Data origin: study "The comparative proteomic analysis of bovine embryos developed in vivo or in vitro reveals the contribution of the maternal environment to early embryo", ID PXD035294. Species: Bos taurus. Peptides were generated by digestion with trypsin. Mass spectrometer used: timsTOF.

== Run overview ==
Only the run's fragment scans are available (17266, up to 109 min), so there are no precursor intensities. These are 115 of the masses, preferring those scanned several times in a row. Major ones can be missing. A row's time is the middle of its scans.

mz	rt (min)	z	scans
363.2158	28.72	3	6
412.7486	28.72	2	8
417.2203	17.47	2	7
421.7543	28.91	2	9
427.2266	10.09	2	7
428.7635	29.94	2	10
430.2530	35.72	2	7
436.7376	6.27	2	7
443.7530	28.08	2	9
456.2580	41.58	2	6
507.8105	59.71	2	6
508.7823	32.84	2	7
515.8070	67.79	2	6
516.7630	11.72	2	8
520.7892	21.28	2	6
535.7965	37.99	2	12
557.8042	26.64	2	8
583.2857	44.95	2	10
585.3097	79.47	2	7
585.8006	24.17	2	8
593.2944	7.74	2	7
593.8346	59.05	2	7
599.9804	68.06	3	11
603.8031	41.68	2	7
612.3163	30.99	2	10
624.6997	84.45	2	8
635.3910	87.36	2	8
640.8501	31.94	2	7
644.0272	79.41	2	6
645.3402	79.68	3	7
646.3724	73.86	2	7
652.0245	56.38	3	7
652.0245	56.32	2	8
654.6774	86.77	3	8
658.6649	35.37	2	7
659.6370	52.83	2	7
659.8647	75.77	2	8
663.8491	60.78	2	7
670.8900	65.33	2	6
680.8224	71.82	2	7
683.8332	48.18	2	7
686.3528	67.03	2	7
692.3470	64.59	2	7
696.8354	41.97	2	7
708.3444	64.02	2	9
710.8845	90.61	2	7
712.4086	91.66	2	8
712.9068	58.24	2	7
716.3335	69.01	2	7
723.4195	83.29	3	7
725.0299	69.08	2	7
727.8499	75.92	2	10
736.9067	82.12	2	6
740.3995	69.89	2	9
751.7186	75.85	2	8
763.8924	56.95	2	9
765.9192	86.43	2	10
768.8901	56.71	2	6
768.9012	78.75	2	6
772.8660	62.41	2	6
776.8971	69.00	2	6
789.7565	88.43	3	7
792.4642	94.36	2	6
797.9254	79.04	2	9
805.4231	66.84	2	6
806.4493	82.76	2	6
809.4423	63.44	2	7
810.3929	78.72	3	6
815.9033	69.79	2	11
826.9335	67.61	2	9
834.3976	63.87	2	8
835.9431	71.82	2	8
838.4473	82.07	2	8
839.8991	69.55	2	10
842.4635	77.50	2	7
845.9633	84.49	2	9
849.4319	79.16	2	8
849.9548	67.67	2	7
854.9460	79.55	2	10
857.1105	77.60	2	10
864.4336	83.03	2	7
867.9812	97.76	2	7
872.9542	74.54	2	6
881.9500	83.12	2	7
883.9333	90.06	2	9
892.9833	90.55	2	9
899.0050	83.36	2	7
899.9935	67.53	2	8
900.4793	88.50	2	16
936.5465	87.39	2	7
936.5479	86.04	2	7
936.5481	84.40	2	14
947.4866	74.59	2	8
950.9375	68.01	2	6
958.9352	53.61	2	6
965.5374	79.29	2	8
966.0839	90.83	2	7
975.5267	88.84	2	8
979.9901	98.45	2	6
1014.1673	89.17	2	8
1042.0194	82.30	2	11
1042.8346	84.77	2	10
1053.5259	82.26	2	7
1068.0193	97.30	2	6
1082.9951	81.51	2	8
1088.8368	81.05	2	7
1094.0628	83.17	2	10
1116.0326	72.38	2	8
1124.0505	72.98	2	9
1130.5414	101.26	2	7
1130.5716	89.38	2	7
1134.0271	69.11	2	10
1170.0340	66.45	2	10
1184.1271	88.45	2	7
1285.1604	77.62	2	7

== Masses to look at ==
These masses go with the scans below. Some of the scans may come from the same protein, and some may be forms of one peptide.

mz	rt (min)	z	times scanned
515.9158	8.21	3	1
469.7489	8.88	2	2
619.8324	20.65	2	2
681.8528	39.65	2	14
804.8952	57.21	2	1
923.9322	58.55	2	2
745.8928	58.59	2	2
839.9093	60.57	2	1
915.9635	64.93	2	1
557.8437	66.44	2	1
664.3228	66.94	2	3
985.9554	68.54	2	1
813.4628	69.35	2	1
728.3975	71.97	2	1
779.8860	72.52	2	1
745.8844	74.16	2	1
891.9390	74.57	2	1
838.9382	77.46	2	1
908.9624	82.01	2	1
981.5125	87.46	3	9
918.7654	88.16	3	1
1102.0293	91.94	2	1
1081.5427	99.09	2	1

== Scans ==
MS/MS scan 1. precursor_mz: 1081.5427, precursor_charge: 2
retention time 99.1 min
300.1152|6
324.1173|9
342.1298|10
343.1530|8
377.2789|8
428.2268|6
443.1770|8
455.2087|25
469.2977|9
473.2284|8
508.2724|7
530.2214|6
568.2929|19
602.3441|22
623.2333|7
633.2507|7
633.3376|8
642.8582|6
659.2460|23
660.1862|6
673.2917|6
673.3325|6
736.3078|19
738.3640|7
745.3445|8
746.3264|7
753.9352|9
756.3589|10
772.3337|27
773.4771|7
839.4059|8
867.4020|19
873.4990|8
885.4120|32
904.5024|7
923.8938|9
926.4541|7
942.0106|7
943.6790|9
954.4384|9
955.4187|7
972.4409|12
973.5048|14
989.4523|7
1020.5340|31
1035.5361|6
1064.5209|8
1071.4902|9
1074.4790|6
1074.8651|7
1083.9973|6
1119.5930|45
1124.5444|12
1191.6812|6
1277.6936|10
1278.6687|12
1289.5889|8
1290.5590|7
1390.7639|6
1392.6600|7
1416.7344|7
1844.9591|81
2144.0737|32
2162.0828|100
Assignment: DTTPDELLSAVM(+15.99)TAVLQDVK (confident, 99%)
Protein: Acetyl-CoA acyltransferase 1 (ACAA1, Q3ZC41)
Ions assigned:
300.1152 b3-H2O
324.1173 internal PDE-H2O
342.1298 internal PDE
443.1770 internal TPDE
455.2087 internal PDEL
568.2929 internal PDELL
602.3441 y5
659.2460 b6
772.3337 b7
867.4020 b8-H2O
873.4990 y8
885.4120 b8
954.4384 b9-H2O
972.4409 b9
973.5048 y18^2+
1020.5340 y9
1119.5930 y10
1124.5444 b11-H2O
1277.6936 y12
1289.5889 b12
1390.7639 y13
1844.9591 y17
2162.0828 parent

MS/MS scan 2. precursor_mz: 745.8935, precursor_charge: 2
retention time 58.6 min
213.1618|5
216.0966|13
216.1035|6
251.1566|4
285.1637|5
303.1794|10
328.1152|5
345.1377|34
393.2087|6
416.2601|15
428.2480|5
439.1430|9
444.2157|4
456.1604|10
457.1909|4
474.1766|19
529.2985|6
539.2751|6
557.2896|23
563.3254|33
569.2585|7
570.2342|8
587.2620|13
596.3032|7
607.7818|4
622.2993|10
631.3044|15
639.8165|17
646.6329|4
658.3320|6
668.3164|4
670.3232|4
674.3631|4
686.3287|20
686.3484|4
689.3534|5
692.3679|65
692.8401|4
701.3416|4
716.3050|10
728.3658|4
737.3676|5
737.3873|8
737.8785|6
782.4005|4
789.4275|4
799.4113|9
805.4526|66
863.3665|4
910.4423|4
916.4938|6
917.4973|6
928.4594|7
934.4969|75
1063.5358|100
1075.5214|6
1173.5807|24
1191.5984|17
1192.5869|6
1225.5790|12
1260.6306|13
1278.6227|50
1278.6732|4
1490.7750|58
Assignment: LVSQEEIEFIQR (confident, 99%)
Protein: Alpha-ketoglutarate dehydrogenase component 4 (KGD4, P82908)
Ions assigned:
213.1618 b2
216.0966 internal SQ
285.1637 y2-H2O
303.1794 y2
345.1377 internal SQE
416.2601 y3
428.2480 b4
529.2985 a5
539.2751 b5-H2O
557.2896 b5
563.3254 y4
596.3032 y9^2+
631.3044 y10-NH3^2+
639.8165 y10^2+
668.3164 b6-H2O
674.3631 y5-H2O
686.3287 b6
689.3534 y11^2+
692.3679 y5
737.3873 parent-NH3^2+
782.4005 b7-NH3
799.4113 b7
805.4526 y6
910.4423 b8-H2O
916.4938 y7-H2O
917.4973 y7-H2O isotope
928.4594 b8
934.4969 y7
1063.5358 y8
1075.5214 b9
1173.5807 y9-H2O
1191.5984 y9
1260.6306 y10-H2O
1278.6227 y10
1490.7750 parent

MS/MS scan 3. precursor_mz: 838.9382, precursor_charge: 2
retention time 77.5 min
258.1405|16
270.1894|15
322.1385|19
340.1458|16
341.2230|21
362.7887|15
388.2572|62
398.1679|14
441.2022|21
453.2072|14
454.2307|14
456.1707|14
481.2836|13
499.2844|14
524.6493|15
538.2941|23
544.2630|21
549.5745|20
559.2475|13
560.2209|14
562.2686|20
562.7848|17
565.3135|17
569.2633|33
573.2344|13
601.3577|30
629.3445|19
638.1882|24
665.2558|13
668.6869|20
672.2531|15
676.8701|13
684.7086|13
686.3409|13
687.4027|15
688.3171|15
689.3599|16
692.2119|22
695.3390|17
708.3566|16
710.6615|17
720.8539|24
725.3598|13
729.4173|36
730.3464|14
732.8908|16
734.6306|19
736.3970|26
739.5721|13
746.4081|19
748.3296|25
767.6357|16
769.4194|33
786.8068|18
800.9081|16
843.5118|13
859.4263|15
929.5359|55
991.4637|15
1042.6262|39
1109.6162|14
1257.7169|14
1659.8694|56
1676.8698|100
Assignment: GELGM(+15.99)MLSLQNVIQK (tentative, 50%); or GELGMM(+15.99)LSLQNVIQK (doubtful, 35%)
The doubt is over which residue is modified.
Protein: Armadillo repeat-containing protein 1 (ARMC1, Q3ZBE1)
Ions assigned (first sequence):
258.1405 y2-NH3
388.2572 y3
601.3577 y5
689.3599 y12^2+
729.4173 y6
748.3296 b7
929.5359 y8
1042.6262 y9

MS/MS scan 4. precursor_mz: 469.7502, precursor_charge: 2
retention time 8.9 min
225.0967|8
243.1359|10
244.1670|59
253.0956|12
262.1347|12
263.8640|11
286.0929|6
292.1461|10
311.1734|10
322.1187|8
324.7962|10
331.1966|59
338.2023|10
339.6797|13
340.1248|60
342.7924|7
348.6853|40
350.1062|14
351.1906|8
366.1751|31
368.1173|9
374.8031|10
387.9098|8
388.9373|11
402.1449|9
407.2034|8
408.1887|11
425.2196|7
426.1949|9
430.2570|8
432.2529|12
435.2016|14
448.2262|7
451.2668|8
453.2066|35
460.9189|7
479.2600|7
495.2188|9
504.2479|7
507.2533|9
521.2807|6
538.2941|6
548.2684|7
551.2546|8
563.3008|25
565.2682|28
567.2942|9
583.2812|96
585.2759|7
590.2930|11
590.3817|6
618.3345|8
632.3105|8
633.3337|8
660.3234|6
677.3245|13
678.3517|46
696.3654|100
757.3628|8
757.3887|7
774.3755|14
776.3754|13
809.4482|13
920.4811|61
Assignment: ELIDHSPK (confident, 99%)
Protein: NADH dehydrogenase [ubiquinone] 1 beta subcomplex subunit 5, mitochondrial (NDUFB5, Q02380)
Ions assigned:
225.0967 internal HS
243.1359 b2
244.1670 y2
292.1461 y5^2+
331.1966 y3
338.2023 b3-H2O
339.6797 y6-H2O^2+
340.1248 internal DHS
348.6853 y6^2+
366.1751 internal IDH
453.2066 internal IDHS
479.2600 internal LIDH
565.2682 y5-H2O
583.2812 y5
590.2930 b5-H2O
677.3245 b6-H2O
678.3517 y6-H2O
696.3654 y6
774.3755 b7-H2O
809.4482 y7

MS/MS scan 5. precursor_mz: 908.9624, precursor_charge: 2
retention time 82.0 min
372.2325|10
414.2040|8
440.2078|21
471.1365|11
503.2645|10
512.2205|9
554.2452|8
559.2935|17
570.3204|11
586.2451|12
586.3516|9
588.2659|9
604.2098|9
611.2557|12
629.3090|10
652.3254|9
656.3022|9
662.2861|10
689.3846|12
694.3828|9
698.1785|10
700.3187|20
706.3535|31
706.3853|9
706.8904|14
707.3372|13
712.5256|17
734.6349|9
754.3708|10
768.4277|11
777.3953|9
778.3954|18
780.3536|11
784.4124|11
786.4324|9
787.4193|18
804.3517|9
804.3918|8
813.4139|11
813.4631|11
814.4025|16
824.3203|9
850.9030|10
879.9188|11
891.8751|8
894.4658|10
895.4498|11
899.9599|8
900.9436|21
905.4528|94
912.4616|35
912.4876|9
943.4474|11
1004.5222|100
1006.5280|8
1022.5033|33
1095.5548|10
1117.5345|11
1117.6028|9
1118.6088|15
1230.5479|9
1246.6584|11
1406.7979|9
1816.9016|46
Assignment: ENTLNQLVGAAFGAAGQR (fairly confident, 90%)
Protein: Methylmalonate-semialdehyde/malonate-semialdehyde dehydrogenase [acylating], mitochondrial (ALDH6A1, Q07536)
Ions assigned:
414.2040 y4-NH3
440.2078 b4-H2O
554.2452 b5-H2O
559.2935 y6
700.3187 b6
706.3535 y7
777.3953 y8
787.4193 y16^2+
813.4139 b7
894.4658 b8-H2O
895.4498 b8-NH3
899.9599 parent-H2O^2+
905.4528 y10
912.4876 b8
1004.5222 y11
1022.5033 b10-H2O
1117.6028 y12

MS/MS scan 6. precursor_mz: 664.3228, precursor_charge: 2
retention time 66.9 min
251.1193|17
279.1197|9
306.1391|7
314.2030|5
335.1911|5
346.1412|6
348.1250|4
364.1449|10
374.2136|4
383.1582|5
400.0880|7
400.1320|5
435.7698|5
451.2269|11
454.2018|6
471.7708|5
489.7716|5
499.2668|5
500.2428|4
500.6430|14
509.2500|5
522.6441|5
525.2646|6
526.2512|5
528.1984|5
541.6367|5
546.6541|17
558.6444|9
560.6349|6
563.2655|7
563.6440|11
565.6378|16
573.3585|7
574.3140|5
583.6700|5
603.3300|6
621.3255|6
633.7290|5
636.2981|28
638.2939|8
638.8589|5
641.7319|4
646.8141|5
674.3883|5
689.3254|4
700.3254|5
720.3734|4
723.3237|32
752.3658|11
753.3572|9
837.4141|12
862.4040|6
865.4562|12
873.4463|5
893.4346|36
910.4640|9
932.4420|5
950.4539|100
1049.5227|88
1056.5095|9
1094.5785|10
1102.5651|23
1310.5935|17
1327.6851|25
Assignment: MFVGGLSWDTSK (confident, 99%)
Protein: Heterogeneous nuclear ribonucleoprotein A/B (HNRNPAB, A0A3Q1LZD9)
Ions assigned:
251.1193 a2
335.1911 y3
525.2646 y10^2+
636.2981 y5
723.3237 y6
893.4346 y8
932.4420 y9-H2O
950.4539 y9
1049.5227 y10

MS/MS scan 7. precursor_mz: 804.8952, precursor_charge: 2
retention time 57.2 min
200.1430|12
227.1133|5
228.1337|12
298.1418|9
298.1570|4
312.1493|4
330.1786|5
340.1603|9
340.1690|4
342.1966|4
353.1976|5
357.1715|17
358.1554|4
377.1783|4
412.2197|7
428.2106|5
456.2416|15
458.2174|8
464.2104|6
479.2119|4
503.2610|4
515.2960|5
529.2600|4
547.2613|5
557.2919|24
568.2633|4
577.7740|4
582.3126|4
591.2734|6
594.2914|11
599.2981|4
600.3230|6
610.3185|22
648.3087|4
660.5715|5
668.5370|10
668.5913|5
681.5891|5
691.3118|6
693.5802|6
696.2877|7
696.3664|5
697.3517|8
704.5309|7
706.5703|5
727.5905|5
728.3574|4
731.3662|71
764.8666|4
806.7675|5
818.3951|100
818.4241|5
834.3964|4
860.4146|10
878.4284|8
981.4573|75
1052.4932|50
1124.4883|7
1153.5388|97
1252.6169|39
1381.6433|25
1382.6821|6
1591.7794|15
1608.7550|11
Assignment: NLEVTAYSPLGSSDR (confident, 99%)
Protein: Aldo-keto reductase family 1 member A1 (AKR1A1, Q3ZCJ2)
Ions assigned:
200.1430 a2
228.1337 b2
357.1715 b3
377.1783 y3
456.2416 b4
464.2104 y4
557.2919 b5
568.2633 y11-H2O^2+
610.3185 b6-H2O
731.3662 y7
818.3951 y8
860.4146 b8-H2O
878.4284 b8
981.4573 y9
1052.4932 y10
1153.5388 y11
1252.6169 y12
1381.6433 y13

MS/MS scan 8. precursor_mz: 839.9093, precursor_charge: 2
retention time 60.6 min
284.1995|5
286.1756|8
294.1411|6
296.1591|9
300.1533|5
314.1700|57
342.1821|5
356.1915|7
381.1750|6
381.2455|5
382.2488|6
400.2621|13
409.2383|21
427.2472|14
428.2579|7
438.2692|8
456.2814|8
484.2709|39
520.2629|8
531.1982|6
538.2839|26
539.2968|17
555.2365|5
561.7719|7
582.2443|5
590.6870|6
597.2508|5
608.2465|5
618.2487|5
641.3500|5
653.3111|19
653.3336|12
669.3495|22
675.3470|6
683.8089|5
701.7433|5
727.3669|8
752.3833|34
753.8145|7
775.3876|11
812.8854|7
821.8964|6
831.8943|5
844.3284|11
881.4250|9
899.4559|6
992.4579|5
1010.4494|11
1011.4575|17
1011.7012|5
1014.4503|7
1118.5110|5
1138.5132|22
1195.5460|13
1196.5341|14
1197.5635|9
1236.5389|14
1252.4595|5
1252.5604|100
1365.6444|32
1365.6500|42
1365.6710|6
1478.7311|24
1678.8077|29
Assignment: EALLGGQEEVDEYVK (confident, 99%)
Protein: Reticulocalbin-2 (RCN2, Q0VCQ9)
Ions assigned:
286.1756 a3
296.1591 b3-H2O
314.1700 b3
356.1915 internal LGGQ
409.2383 y3
427.2472 b4
456.2814 a5
484.2709 b5
538.2839 y4
653.3111 y5
669.3495 b7
752.3833 y6
775.3876 y14^2+
881.4250 y7
992.4579 y8-H2O
1010.4494 y8
1138.5132 y9
1195.5460 y10
1252.5604 y11
1365.6500 y12
1478.7311 y13
1678.8077 parent

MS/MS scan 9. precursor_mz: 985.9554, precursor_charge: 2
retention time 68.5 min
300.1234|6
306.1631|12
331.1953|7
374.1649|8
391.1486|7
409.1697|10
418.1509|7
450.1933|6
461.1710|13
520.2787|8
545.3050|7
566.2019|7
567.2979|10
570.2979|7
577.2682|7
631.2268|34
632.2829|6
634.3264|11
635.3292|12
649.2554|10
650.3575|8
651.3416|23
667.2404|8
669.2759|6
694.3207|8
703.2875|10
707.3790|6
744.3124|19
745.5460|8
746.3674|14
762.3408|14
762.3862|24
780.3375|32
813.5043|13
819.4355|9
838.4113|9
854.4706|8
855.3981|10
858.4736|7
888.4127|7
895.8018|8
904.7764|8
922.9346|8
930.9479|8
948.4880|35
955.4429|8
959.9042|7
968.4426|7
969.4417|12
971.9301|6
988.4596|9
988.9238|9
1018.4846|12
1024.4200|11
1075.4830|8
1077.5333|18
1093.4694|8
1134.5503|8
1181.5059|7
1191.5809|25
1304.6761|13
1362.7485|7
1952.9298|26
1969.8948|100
Assignment: EFDSSTLNESVQNTIMR (confident, 99%)
Protein: Protein YIPF6 (YIPF6, A6QLC6)
Ions assigned:
306.1631 y2
461.1710 b4-H2O
566.2019 b5
634.3264 y5
649.2554 b6-H2O
762.3408 b7-H2O
762.3862 y6
780.3375 b7
948.4880 y8
1077.5333 y9
1191.5809 y10
1304.6761 y11

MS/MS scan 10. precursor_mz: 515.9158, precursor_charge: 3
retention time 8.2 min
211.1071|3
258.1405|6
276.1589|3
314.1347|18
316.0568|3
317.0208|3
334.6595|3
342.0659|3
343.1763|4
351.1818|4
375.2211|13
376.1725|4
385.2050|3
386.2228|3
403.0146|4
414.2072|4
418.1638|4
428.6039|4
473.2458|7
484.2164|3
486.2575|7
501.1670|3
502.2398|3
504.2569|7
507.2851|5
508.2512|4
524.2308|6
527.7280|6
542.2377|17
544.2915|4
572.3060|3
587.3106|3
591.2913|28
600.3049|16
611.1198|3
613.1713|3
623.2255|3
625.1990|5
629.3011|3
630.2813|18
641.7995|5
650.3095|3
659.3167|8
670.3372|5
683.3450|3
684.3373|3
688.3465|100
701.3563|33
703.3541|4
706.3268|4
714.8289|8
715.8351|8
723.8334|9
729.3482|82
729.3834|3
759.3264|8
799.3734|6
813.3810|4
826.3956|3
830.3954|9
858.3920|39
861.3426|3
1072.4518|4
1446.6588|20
Assignment: VERTGGEEPSEVEK (confident, 99%)
Protein: Paralemmin 3 (PALM3, A0A3Q1LZW1)
Ions assigned:
211.1071 b2-H2O
258.1405 y2-H2O
276.1589 y2
314.1347 internal EPS
375.2211 y3
486.2575 b4
502.2398 y9^2+
504.2569 y4
542.2377 internal PSEVE
591.2913 y5
600.3049 b6
650.3095 y12-H2O^2+
659.3167 y12^2+
670.3372 y6-H2O
688.3465 y6
701.3563 a7
714.8289 y13-H2O^2+
723.8334 y13^2+
729.3482 b7
799.3734 y7-H2O
830.3954 a8
858.3920 b8
1446.6588 y13

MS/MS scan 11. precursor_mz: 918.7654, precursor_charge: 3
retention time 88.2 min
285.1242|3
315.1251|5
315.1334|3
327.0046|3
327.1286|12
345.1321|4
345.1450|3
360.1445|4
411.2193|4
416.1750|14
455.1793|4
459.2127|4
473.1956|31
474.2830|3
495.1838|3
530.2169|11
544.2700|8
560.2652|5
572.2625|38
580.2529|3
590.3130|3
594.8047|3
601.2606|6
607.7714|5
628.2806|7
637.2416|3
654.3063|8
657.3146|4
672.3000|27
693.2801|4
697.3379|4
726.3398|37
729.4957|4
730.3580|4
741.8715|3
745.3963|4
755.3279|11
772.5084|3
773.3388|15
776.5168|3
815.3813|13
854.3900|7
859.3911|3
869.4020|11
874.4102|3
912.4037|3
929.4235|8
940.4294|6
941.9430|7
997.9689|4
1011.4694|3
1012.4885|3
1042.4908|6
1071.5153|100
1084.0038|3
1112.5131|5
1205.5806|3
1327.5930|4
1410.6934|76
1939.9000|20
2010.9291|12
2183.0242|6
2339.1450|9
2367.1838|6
Assignment: (+42.01)-ASSGAGVTAAGSANEAPEIPDNVGDWLR (fairly confident, 90%)
Protein: Mitochondrial import receptor subunit TOM6 homolog (TOMM6, Q56JY4)
Ions assigned:
327.1286 b4-H2O
411.2193 internal APEI
416.1750 b5
455.1793 b6-H2O
473.1956 b6
474.2830 y3
544.2700 a7
572.2625 b7
657.3146 y11^2+
697.3379 y12-NH3^2+
726.3398 b9-H2O
745.3963 y6
815.3813 b10
854.3900 b11-H2O
941.9430 y17^2+
1071.5153 y9
1205.5806 y24^2+
1410.6934 y12
1939.9000 y18
2010.9291 y19
2183.0242 y21

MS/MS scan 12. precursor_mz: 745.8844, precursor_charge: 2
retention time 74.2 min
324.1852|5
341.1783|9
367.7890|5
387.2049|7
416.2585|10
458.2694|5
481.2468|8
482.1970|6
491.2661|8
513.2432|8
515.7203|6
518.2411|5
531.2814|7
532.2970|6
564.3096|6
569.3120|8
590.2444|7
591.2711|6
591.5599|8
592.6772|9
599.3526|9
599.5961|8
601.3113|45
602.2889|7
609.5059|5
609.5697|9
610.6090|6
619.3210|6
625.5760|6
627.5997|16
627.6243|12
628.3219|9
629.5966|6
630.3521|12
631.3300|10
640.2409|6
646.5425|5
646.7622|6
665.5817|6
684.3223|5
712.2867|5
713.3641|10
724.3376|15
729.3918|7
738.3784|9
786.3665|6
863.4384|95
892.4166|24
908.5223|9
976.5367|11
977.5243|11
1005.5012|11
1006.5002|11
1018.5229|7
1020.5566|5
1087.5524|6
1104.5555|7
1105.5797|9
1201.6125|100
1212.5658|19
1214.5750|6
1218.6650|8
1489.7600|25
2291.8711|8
Assignment: AAFPVLDM(+15.99)VDLQR (confident, 99%)
Protein: Haloacid dehalogenase-like hydrolase domain-containing 5 (HDHD5, F1N6K5)
Ions assigned:
387.2049 b4
416.2585 y3
531.2814 y4
569.3120 y10-CH4SO^2+
599.3526 b6
601.3113 y10^2+
630.3521 y5
892.4166 y7
1005.5012 y8
1006.5002 y8 isotope
1087.5524 y9-NH3
1104.5555 y9
1201.6125 y10

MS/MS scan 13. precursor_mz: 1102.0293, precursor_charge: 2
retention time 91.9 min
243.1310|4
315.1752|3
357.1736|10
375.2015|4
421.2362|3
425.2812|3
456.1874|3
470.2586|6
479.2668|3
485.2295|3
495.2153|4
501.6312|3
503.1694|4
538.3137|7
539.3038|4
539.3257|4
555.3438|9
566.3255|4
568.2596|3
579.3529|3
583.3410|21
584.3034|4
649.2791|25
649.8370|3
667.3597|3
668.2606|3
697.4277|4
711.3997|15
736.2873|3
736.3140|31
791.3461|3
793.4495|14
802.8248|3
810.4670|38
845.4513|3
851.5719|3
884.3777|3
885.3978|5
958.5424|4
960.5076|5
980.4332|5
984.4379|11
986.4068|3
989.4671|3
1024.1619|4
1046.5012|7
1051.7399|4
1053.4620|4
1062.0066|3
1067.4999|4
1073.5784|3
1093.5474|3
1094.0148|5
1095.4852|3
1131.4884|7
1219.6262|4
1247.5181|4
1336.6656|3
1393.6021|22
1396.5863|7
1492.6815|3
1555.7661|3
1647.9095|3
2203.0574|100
Assignment: ILENIQVFDFTFSPEEM(+15.99)K (fairly confident, 90%)
Protein: Aldo-keto reductase family 1 member A1 (AKR1A1, Q3ZCJ2)
Ions assigned:
243.1310 internal LE
357.1736 internal LEN
375.2015 internal QVF
470.2586 b4
485.2295 internal ENIQ
555.3438 a5
583.3410 b5
649.2791 y5
711.3997 b6
736.3140 y6
793.4495 b7-NH3
810.4670 b7
980.4332 y16-NH3^2+
984.4379 y8
1067.4999 y9-CH4SO
1131.4884 y9
1219.6262 b10
1393.6021 y11
2203.0574 parent

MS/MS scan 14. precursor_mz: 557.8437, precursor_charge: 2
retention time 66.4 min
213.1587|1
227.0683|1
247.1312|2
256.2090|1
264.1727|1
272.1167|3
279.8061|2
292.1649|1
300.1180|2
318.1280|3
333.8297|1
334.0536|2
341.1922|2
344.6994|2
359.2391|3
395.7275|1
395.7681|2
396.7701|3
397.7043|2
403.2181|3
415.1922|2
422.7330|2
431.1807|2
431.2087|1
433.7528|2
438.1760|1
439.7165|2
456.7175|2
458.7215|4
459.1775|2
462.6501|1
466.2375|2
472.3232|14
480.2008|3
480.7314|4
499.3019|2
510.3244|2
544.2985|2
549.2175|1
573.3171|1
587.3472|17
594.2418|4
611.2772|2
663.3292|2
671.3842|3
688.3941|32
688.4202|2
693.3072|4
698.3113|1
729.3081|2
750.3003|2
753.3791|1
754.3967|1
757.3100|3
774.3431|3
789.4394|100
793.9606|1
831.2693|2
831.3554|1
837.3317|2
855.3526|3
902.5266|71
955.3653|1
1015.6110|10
Assignment: VLITTDLLAR (confident, 99%)
Protein: Eukaryotic initiation factor 4A-I (EIF4A1, Q3SZ54) (or a close relative)
Ions assigned:
213.1587 b2
300.1180 internal TTD-H2O
318.1280 internal TTD
344.6994 y6^2+
359.2391 y3
431.2087 internal ITTD
472.3232 y4
499.3019 y9-H2O^2+
510.3244 b5-H2O
587.3472 y5
688.3941 y6
789.4394 y7
902.5266 y8
1015.6110 y9

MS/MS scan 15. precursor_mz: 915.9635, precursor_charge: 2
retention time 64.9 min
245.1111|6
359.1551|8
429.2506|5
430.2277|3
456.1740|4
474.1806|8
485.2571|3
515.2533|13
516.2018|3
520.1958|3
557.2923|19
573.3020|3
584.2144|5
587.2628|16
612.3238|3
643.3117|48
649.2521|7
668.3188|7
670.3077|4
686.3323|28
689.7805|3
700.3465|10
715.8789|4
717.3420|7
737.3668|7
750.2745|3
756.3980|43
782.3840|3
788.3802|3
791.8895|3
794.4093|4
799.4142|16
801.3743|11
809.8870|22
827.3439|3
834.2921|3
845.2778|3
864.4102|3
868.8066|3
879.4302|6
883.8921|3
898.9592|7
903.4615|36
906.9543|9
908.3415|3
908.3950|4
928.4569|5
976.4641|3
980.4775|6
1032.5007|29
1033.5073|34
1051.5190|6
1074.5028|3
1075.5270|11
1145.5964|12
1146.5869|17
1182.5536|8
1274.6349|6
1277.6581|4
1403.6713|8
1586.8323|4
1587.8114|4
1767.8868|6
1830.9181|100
Compared with scan 2, this peptide measures about 340.14 Da heavier. The peaks in common include that scan's b5, b6, b7, b8 and b9. Shifted by that mass: that scan's y2 to 643.3117 (y6 here), y3 to 756.3980 (y7 here), y4 to 903.4615 (y8 here), y5 to 1032.5007 (y9 here), y6 to 1145.5964 (y10 here).
Assignment: LVSQEEIEFIQRGGPE (confident, 99%)
Protein: Alpha-ketoglutarate dehydrogenase component 4 (KGD4, P82908)
Ions assigned:
245.1111 y2
359.1551 y4
474.1806 internal SQEE
515.2533 y5
557.2923 b5
573.3020 y10^2+
643.3117 y6
668.3188 b6-H2O
686.3323 b6
756.3980 y7
782.3840 b7-NH3
799.4142 b7
801.3743 y14-NH3^2+
809.8870 y14^2+
903.4615 y8
906.9543 parent-H2O^2+
928.4569 b8
1032.5007 y9
1033.5073 y9 isotope
1075.5270 b9
1145.5964 y10
1274.6349 y11
1403.6713 y12
1586.8323 b14
1830.9181 parent

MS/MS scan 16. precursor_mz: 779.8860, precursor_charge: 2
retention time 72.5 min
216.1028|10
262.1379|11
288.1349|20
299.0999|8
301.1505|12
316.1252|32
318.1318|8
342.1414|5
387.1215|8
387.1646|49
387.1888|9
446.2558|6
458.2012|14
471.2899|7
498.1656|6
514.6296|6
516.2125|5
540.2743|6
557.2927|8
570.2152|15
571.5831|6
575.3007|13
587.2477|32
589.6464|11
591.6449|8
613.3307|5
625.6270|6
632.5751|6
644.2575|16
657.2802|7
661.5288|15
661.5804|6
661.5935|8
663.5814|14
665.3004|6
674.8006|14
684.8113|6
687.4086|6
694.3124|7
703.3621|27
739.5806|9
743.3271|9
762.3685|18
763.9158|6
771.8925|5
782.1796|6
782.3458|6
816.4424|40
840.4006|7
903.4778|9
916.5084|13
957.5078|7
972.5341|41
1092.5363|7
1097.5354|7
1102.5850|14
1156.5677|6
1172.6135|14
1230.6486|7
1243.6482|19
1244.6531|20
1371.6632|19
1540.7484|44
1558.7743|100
Assignment: WEAAEGVLQEALDK (confident, 99%)
Protein: Coatomer subunit epsilon (COPE, Q28104)
Ions assigned:
262.1379 y2
288.1349 a2
316.1252 b2
387.1646 b3
446.2558 y4
458.2012 b4
557.2927 y5-H2O
575.3007 y5
587.2477 b5
613.3307 y12-H2O^2+
644.2575 b6
703.3621 y6
743.3271 b7
816.4424 y7
972.5341 y9
1172.6135 y11
1243.6482 y12
1244.6531 y12 isotope
1558.7743 parent

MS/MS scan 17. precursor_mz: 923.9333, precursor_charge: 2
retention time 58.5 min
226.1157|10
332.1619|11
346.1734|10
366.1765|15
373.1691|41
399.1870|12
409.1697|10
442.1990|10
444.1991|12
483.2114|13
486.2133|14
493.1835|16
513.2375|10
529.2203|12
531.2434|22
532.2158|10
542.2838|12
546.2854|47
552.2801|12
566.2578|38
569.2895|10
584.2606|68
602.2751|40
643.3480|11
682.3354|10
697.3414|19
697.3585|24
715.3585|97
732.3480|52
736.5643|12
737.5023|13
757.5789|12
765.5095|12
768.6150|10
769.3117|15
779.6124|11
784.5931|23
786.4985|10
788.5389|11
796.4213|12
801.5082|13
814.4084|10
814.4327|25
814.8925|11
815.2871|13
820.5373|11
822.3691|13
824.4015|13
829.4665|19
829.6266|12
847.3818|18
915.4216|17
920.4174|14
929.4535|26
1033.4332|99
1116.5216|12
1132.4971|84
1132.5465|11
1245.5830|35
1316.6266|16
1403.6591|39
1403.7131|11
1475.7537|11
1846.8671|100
Assignment: AEATASALVDADADLEER (confident, 99%)
Protein: Charged multivesicular body protein 2A (CHMP2A, Q3T0U5)
Ions assigned:
373.1691 b4
531.2434 b6
546.2854 y4
584.2606 b7-H2O
602.2751 b7
715.3585 b8
732.3480 y6
796.4213 b9-H2O
814.4327 b9
814.8925 y16-H2O^2+
847.3818 y7
915.4216 parent-NH3^2+
929.4535 b10
1033.4332 y9
1132.4971 y10
1245.5830 y11
1316.6266 y12
1403.6591 y13
1846.8671 parent

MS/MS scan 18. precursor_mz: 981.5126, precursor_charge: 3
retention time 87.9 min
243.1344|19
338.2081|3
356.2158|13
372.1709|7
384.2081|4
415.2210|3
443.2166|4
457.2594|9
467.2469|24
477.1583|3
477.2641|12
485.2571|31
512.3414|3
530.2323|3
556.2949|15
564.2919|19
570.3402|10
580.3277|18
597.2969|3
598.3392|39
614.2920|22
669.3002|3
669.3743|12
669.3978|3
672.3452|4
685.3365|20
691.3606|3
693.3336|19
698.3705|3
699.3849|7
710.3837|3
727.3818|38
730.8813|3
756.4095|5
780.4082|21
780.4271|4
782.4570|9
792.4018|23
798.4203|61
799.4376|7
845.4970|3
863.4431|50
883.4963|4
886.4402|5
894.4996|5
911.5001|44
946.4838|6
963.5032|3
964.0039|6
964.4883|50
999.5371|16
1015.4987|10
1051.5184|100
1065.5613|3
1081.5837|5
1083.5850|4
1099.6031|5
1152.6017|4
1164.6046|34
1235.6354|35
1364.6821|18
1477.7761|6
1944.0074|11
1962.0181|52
Assignment: unidentified
Seems to contain ions of: ELLELEALSTAVESTGTAK [z=2] - b2 243.1344, b3 356.2158, y5 477.2641, b4 485.2571, b7 798.4203, y9 863.4431, y10 964.4883, y12 1164.6046, y14 1364.6821, y15 1477.7761

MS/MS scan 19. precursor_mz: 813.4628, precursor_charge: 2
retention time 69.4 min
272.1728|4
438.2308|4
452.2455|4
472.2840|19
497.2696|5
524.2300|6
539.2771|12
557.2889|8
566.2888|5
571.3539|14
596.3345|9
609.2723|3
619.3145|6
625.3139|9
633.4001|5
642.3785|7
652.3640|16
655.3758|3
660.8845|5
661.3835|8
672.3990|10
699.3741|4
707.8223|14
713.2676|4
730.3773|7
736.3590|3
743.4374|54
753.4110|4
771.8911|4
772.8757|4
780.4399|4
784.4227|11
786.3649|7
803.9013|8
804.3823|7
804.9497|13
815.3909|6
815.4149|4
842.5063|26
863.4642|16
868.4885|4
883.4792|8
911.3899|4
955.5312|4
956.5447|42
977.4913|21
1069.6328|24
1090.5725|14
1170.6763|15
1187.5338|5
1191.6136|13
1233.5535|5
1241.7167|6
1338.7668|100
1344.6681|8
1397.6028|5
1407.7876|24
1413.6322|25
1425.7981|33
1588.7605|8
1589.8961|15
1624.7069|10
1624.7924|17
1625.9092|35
Assignment: ALSSPTAAALGVTITPR (tentative, 40%); or ALSSPTAAAGLVTITPR (doubtful, 35%)
These differ by one swap of neighbours.
Ions assigned (first sequence):
272.1728 y2
438.2308 b5-H2O
539.2771 b6-H2O
557.2889 b6
699.3741 b8
743.4374 y7
804.9497 parent-NH3^2+
883.4792 b10
1069.6328 y11
1170.6763 y12
1625.9092 parent

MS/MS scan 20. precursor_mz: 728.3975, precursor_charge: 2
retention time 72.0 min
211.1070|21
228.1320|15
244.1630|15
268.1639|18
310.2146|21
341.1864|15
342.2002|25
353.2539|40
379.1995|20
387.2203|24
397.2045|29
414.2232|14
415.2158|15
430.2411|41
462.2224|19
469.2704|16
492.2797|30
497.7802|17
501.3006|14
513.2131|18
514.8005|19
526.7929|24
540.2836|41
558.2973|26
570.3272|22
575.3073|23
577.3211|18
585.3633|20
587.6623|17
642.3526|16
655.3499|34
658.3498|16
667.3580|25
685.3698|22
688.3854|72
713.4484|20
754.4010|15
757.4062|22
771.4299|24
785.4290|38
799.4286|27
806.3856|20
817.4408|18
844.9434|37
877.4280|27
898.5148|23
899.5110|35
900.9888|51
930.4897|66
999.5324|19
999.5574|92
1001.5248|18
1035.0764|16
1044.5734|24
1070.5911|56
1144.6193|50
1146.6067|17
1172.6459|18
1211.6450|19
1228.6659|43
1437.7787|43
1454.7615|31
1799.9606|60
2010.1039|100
Assignment: NLGTATLNIQWPK (confident, 99%)
Protein: Integrin alpha-6 (ITGA6, E1BFQ6)
Ions assigned:
211.1070 b2-NH3
228.1320 b2
244.1630 y2
387.2203 internal TATL
430.2411 y3
526.7929 y9-H2O^2+
540.2836 b6-H2O
558.2973 b6
577.3211 y10-H2O^2+
785.4290 b8
898.5148 b9
999.5574 y8
1070.5911 y9
1211.6450 y11-NH3
1228.6659 y11
Probably mixed in: EAITINQLLADEK [z=2] - b4 415.2158, y6 688.3854, y8 930.4897, y10 1144.6193

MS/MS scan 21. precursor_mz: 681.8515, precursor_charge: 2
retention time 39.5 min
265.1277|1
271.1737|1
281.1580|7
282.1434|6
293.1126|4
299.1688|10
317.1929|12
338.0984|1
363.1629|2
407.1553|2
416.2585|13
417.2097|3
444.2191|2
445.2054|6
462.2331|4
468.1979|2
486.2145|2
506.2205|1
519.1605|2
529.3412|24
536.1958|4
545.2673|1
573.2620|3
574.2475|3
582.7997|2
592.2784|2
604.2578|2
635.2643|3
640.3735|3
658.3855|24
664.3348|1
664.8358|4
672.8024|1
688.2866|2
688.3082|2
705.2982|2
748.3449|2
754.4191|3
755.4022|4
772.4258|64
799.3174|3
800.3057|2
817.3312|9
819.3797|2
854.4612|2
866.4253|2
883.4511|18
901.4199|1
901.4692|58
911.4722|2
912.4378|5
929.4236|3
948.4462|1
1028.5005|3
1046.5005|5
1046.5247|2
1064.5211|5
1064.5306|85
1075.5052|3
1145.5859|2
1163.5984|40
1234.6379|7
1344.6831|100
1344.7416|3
Assignment: QAVYENELVAAR (confident, 99%)
Protein: Zona pellucida sperm-binding protein 4 (ZP4, Q9BH11)
Ions assigned:
271.1737 a3
281.1580 b3-H2O
282.1434 b3-NH3
293.1126 internal YE
299.1688 b3
317.1929 y3
407.1553 internal YEN
416.2585 y4
444.2191 b4-H2O
445.2054 b4-NH3
462.2331 b4
486.2145 internal ENEL
506.2205 internal VYEN
529.3412 y5
536.1958 internal YENE
573.2620 b5-H2O
574.2475 b5-NH3
640.3735 y6-H2O
658.3855 y6
688.2866 b6-NH3
754.4191 y7-H2O
755.4022 y7-NH3
772.4258 y7
817.3312 b7-NH3
883.4511 y8-H2O
901.4692 y8
929.4236 b8-H2O
1028.5005 b9-H2O
1046.5005 b9
1046.5247 y9-H2O
1064.5306 y9
1145.5859 y10-H2O
1163.5984 y10
1234.6379 y11

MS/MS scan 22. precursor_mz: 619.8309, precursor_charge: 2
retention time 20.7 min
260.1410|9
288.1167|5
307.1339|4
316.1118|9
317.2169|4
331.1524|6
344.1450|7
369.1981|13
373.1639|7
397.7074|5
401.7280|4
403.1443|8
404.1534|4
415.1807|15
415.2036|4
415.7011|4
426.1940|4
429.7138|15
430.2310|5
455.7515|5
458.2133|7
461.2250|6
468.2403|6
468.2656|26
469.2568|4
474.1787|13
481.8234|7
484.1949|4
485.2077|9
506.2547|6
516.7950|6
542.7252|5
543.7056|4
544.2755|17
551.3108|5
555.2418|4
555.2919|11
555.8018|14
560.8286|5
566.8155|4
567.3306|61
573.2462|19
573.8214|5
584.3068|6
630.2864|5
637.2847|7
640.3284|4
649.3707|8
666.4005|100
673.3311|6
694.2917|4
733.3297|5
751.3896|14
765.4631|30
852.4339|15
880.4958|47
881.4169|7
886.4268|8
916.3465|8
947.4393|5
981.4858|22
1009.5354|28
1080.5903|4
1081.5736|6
Assignment: ASAEDVVVVHGR (fairly confident, 90%)
Protein: Acetyl-CoA acyltransferase 1 (ACAA1, Q3ZC41)
Ions assigned:
288.1167 internal SAE
316.1118 internal AED
344.1450 internal EDV
369.1981 y3
403.1443 internal SAED
415.1807 internal AEDV
468.2656 y4
474.1787 b5
555.2418 b6-H2O
567.3306 y5
573.2462 b6
584.3068 y11^2+
649.3707 y6-NH3
666.4005 y6
765.4631 y7
852.4339 b9-H2O
880.4958 y8
1009.5354 y9
1080.5903 y10

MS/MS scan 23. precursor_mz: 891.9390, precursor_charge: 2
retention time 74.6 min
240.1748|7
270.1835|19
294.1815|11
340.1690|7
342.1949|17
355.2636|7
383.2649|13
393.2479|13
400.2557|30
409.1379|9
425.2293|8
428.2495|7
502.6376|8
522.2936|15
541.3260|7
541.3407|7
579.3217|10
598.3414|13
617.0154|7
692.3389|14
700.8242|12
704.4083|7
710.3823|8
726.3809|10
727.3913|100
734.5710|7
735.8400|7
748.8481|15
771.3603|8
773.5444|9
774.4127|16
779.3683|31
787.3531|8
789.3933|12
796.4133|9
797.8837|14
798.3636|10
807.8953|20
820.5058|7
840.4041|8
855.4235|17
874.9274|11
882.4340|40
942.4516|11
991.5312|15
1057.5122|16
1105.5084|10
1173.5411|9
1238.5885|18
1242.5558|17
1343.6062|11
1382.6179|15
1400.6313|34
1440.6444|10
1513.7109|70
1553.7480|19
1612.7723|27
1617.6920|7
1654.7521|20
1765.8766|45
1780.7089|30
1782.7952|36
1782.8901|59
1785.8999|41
Assignment: GIVIGTGENSEFGEVFK (confident, 99%)
Protein: Calcium-transporting ATPase type 2C member 1 (ATP2C1, P57709)
Ions assigned:
270.1835 b3
294.1815 y2
383.2649 b4
393.2479 y3
522.2936 y4
541.3407 b6
579.3217 y5
700.8242 y13^2+
726.3809 y6
727.3913 b8
748.8481 y14-NH3^2+
797.8837 y15-H2O^2+
855.4235 y7
942.4516 y8
1057.5122 b11
1242.5558 y11
1343.6062 y12
1382.6179 y13-H2O
1400.6313 y13
1513.7109 y14
1612.7723 y15
1782.8901 parent

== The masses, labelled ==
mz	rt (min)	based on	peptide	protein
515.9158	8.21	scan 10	VERTGGEEPSEVEK	PALM3
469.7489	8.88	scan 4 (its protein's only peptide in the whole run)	ELIDHSPK	NDUFB5 (rests on one peptide)
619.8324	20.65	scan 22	ASAEDVVVVHGR	ACAA1
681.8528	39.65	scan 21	QAVYENELVAAR	ZP4
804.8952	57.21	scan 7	NLEVTAYSPLGSSDR	AKR1A1
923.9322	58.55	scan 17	AEATASALVDADADLEER	CHMP2A
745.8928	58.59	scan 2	LVSQEEIEFIQR	KGD4
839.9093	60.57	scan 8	EALLGGQEEVDEYVK	RCN2
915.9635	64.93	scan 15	LVSQEEIEFIQRGGPE	KGD4
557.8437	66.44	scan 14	VLITTDLLAR	EIF4A1 (or a close relative)
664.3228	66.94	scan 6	MFVGGLSWDTSK	HNRNPAB
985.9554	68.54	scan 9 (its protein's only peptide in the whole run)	EFDSSTLNESVQNTIMR	YIPF6 (rests on one peptide)
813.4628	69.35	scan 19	ALSSPTAAALGVTITPR (only a guess)	-
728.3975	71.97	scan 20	NLGTATLNIQWPK	ITGA6
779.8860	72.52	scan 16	WEAAEGVLQEALDK	COPE
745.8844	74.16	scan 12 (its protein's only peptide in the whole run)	AAFPVLDM(+15.99)VDLQR	HDHD5 (rests on one peptide)
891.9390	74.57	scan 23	GIVIGTGENSEFGEVFK	ATP2C1
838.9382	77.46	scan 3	GELGM(+15.99)MLSLQNVIQK (site uncertain)	ARMC1
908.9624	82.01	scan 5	ENTLNQLVGAAFGAAGQR	ALDH6A1
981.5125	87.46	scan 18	unlabelled	-
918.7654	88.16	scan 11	(+42.01)-ASSGAGVTAAGSANEAPEIPDNVGDWLR	TOMM6
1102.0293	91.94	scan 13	ILENIQVFDFTFSPEEM(+15.99)K	AKR1A1
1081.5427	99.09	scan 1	DTTPDELLSAVM(+15.99)TAVLQDVK	ACAA1

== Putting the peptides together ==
- Scans 1 and 22: 2 peptides of Acetyl-CoA acyltransferase 1 (ACAA1, Q3ZC41). These scans cover residues 33-44 and 58-77 of its 424 residues.
- Scans 2 and 15: 2 peptides of Alpha-ketoglutarate dehydrogenase component 4 (KGD4, P82908). These scans cover residues 88-103 of its 103 residues.
- Scans 7 and 13: 2 peptides of Aldo-keto reductase family 1 member A1 (AKR1A1, Q3ZCJ2). These scans cover residues 204-218 and 270-287 of its 325 residues.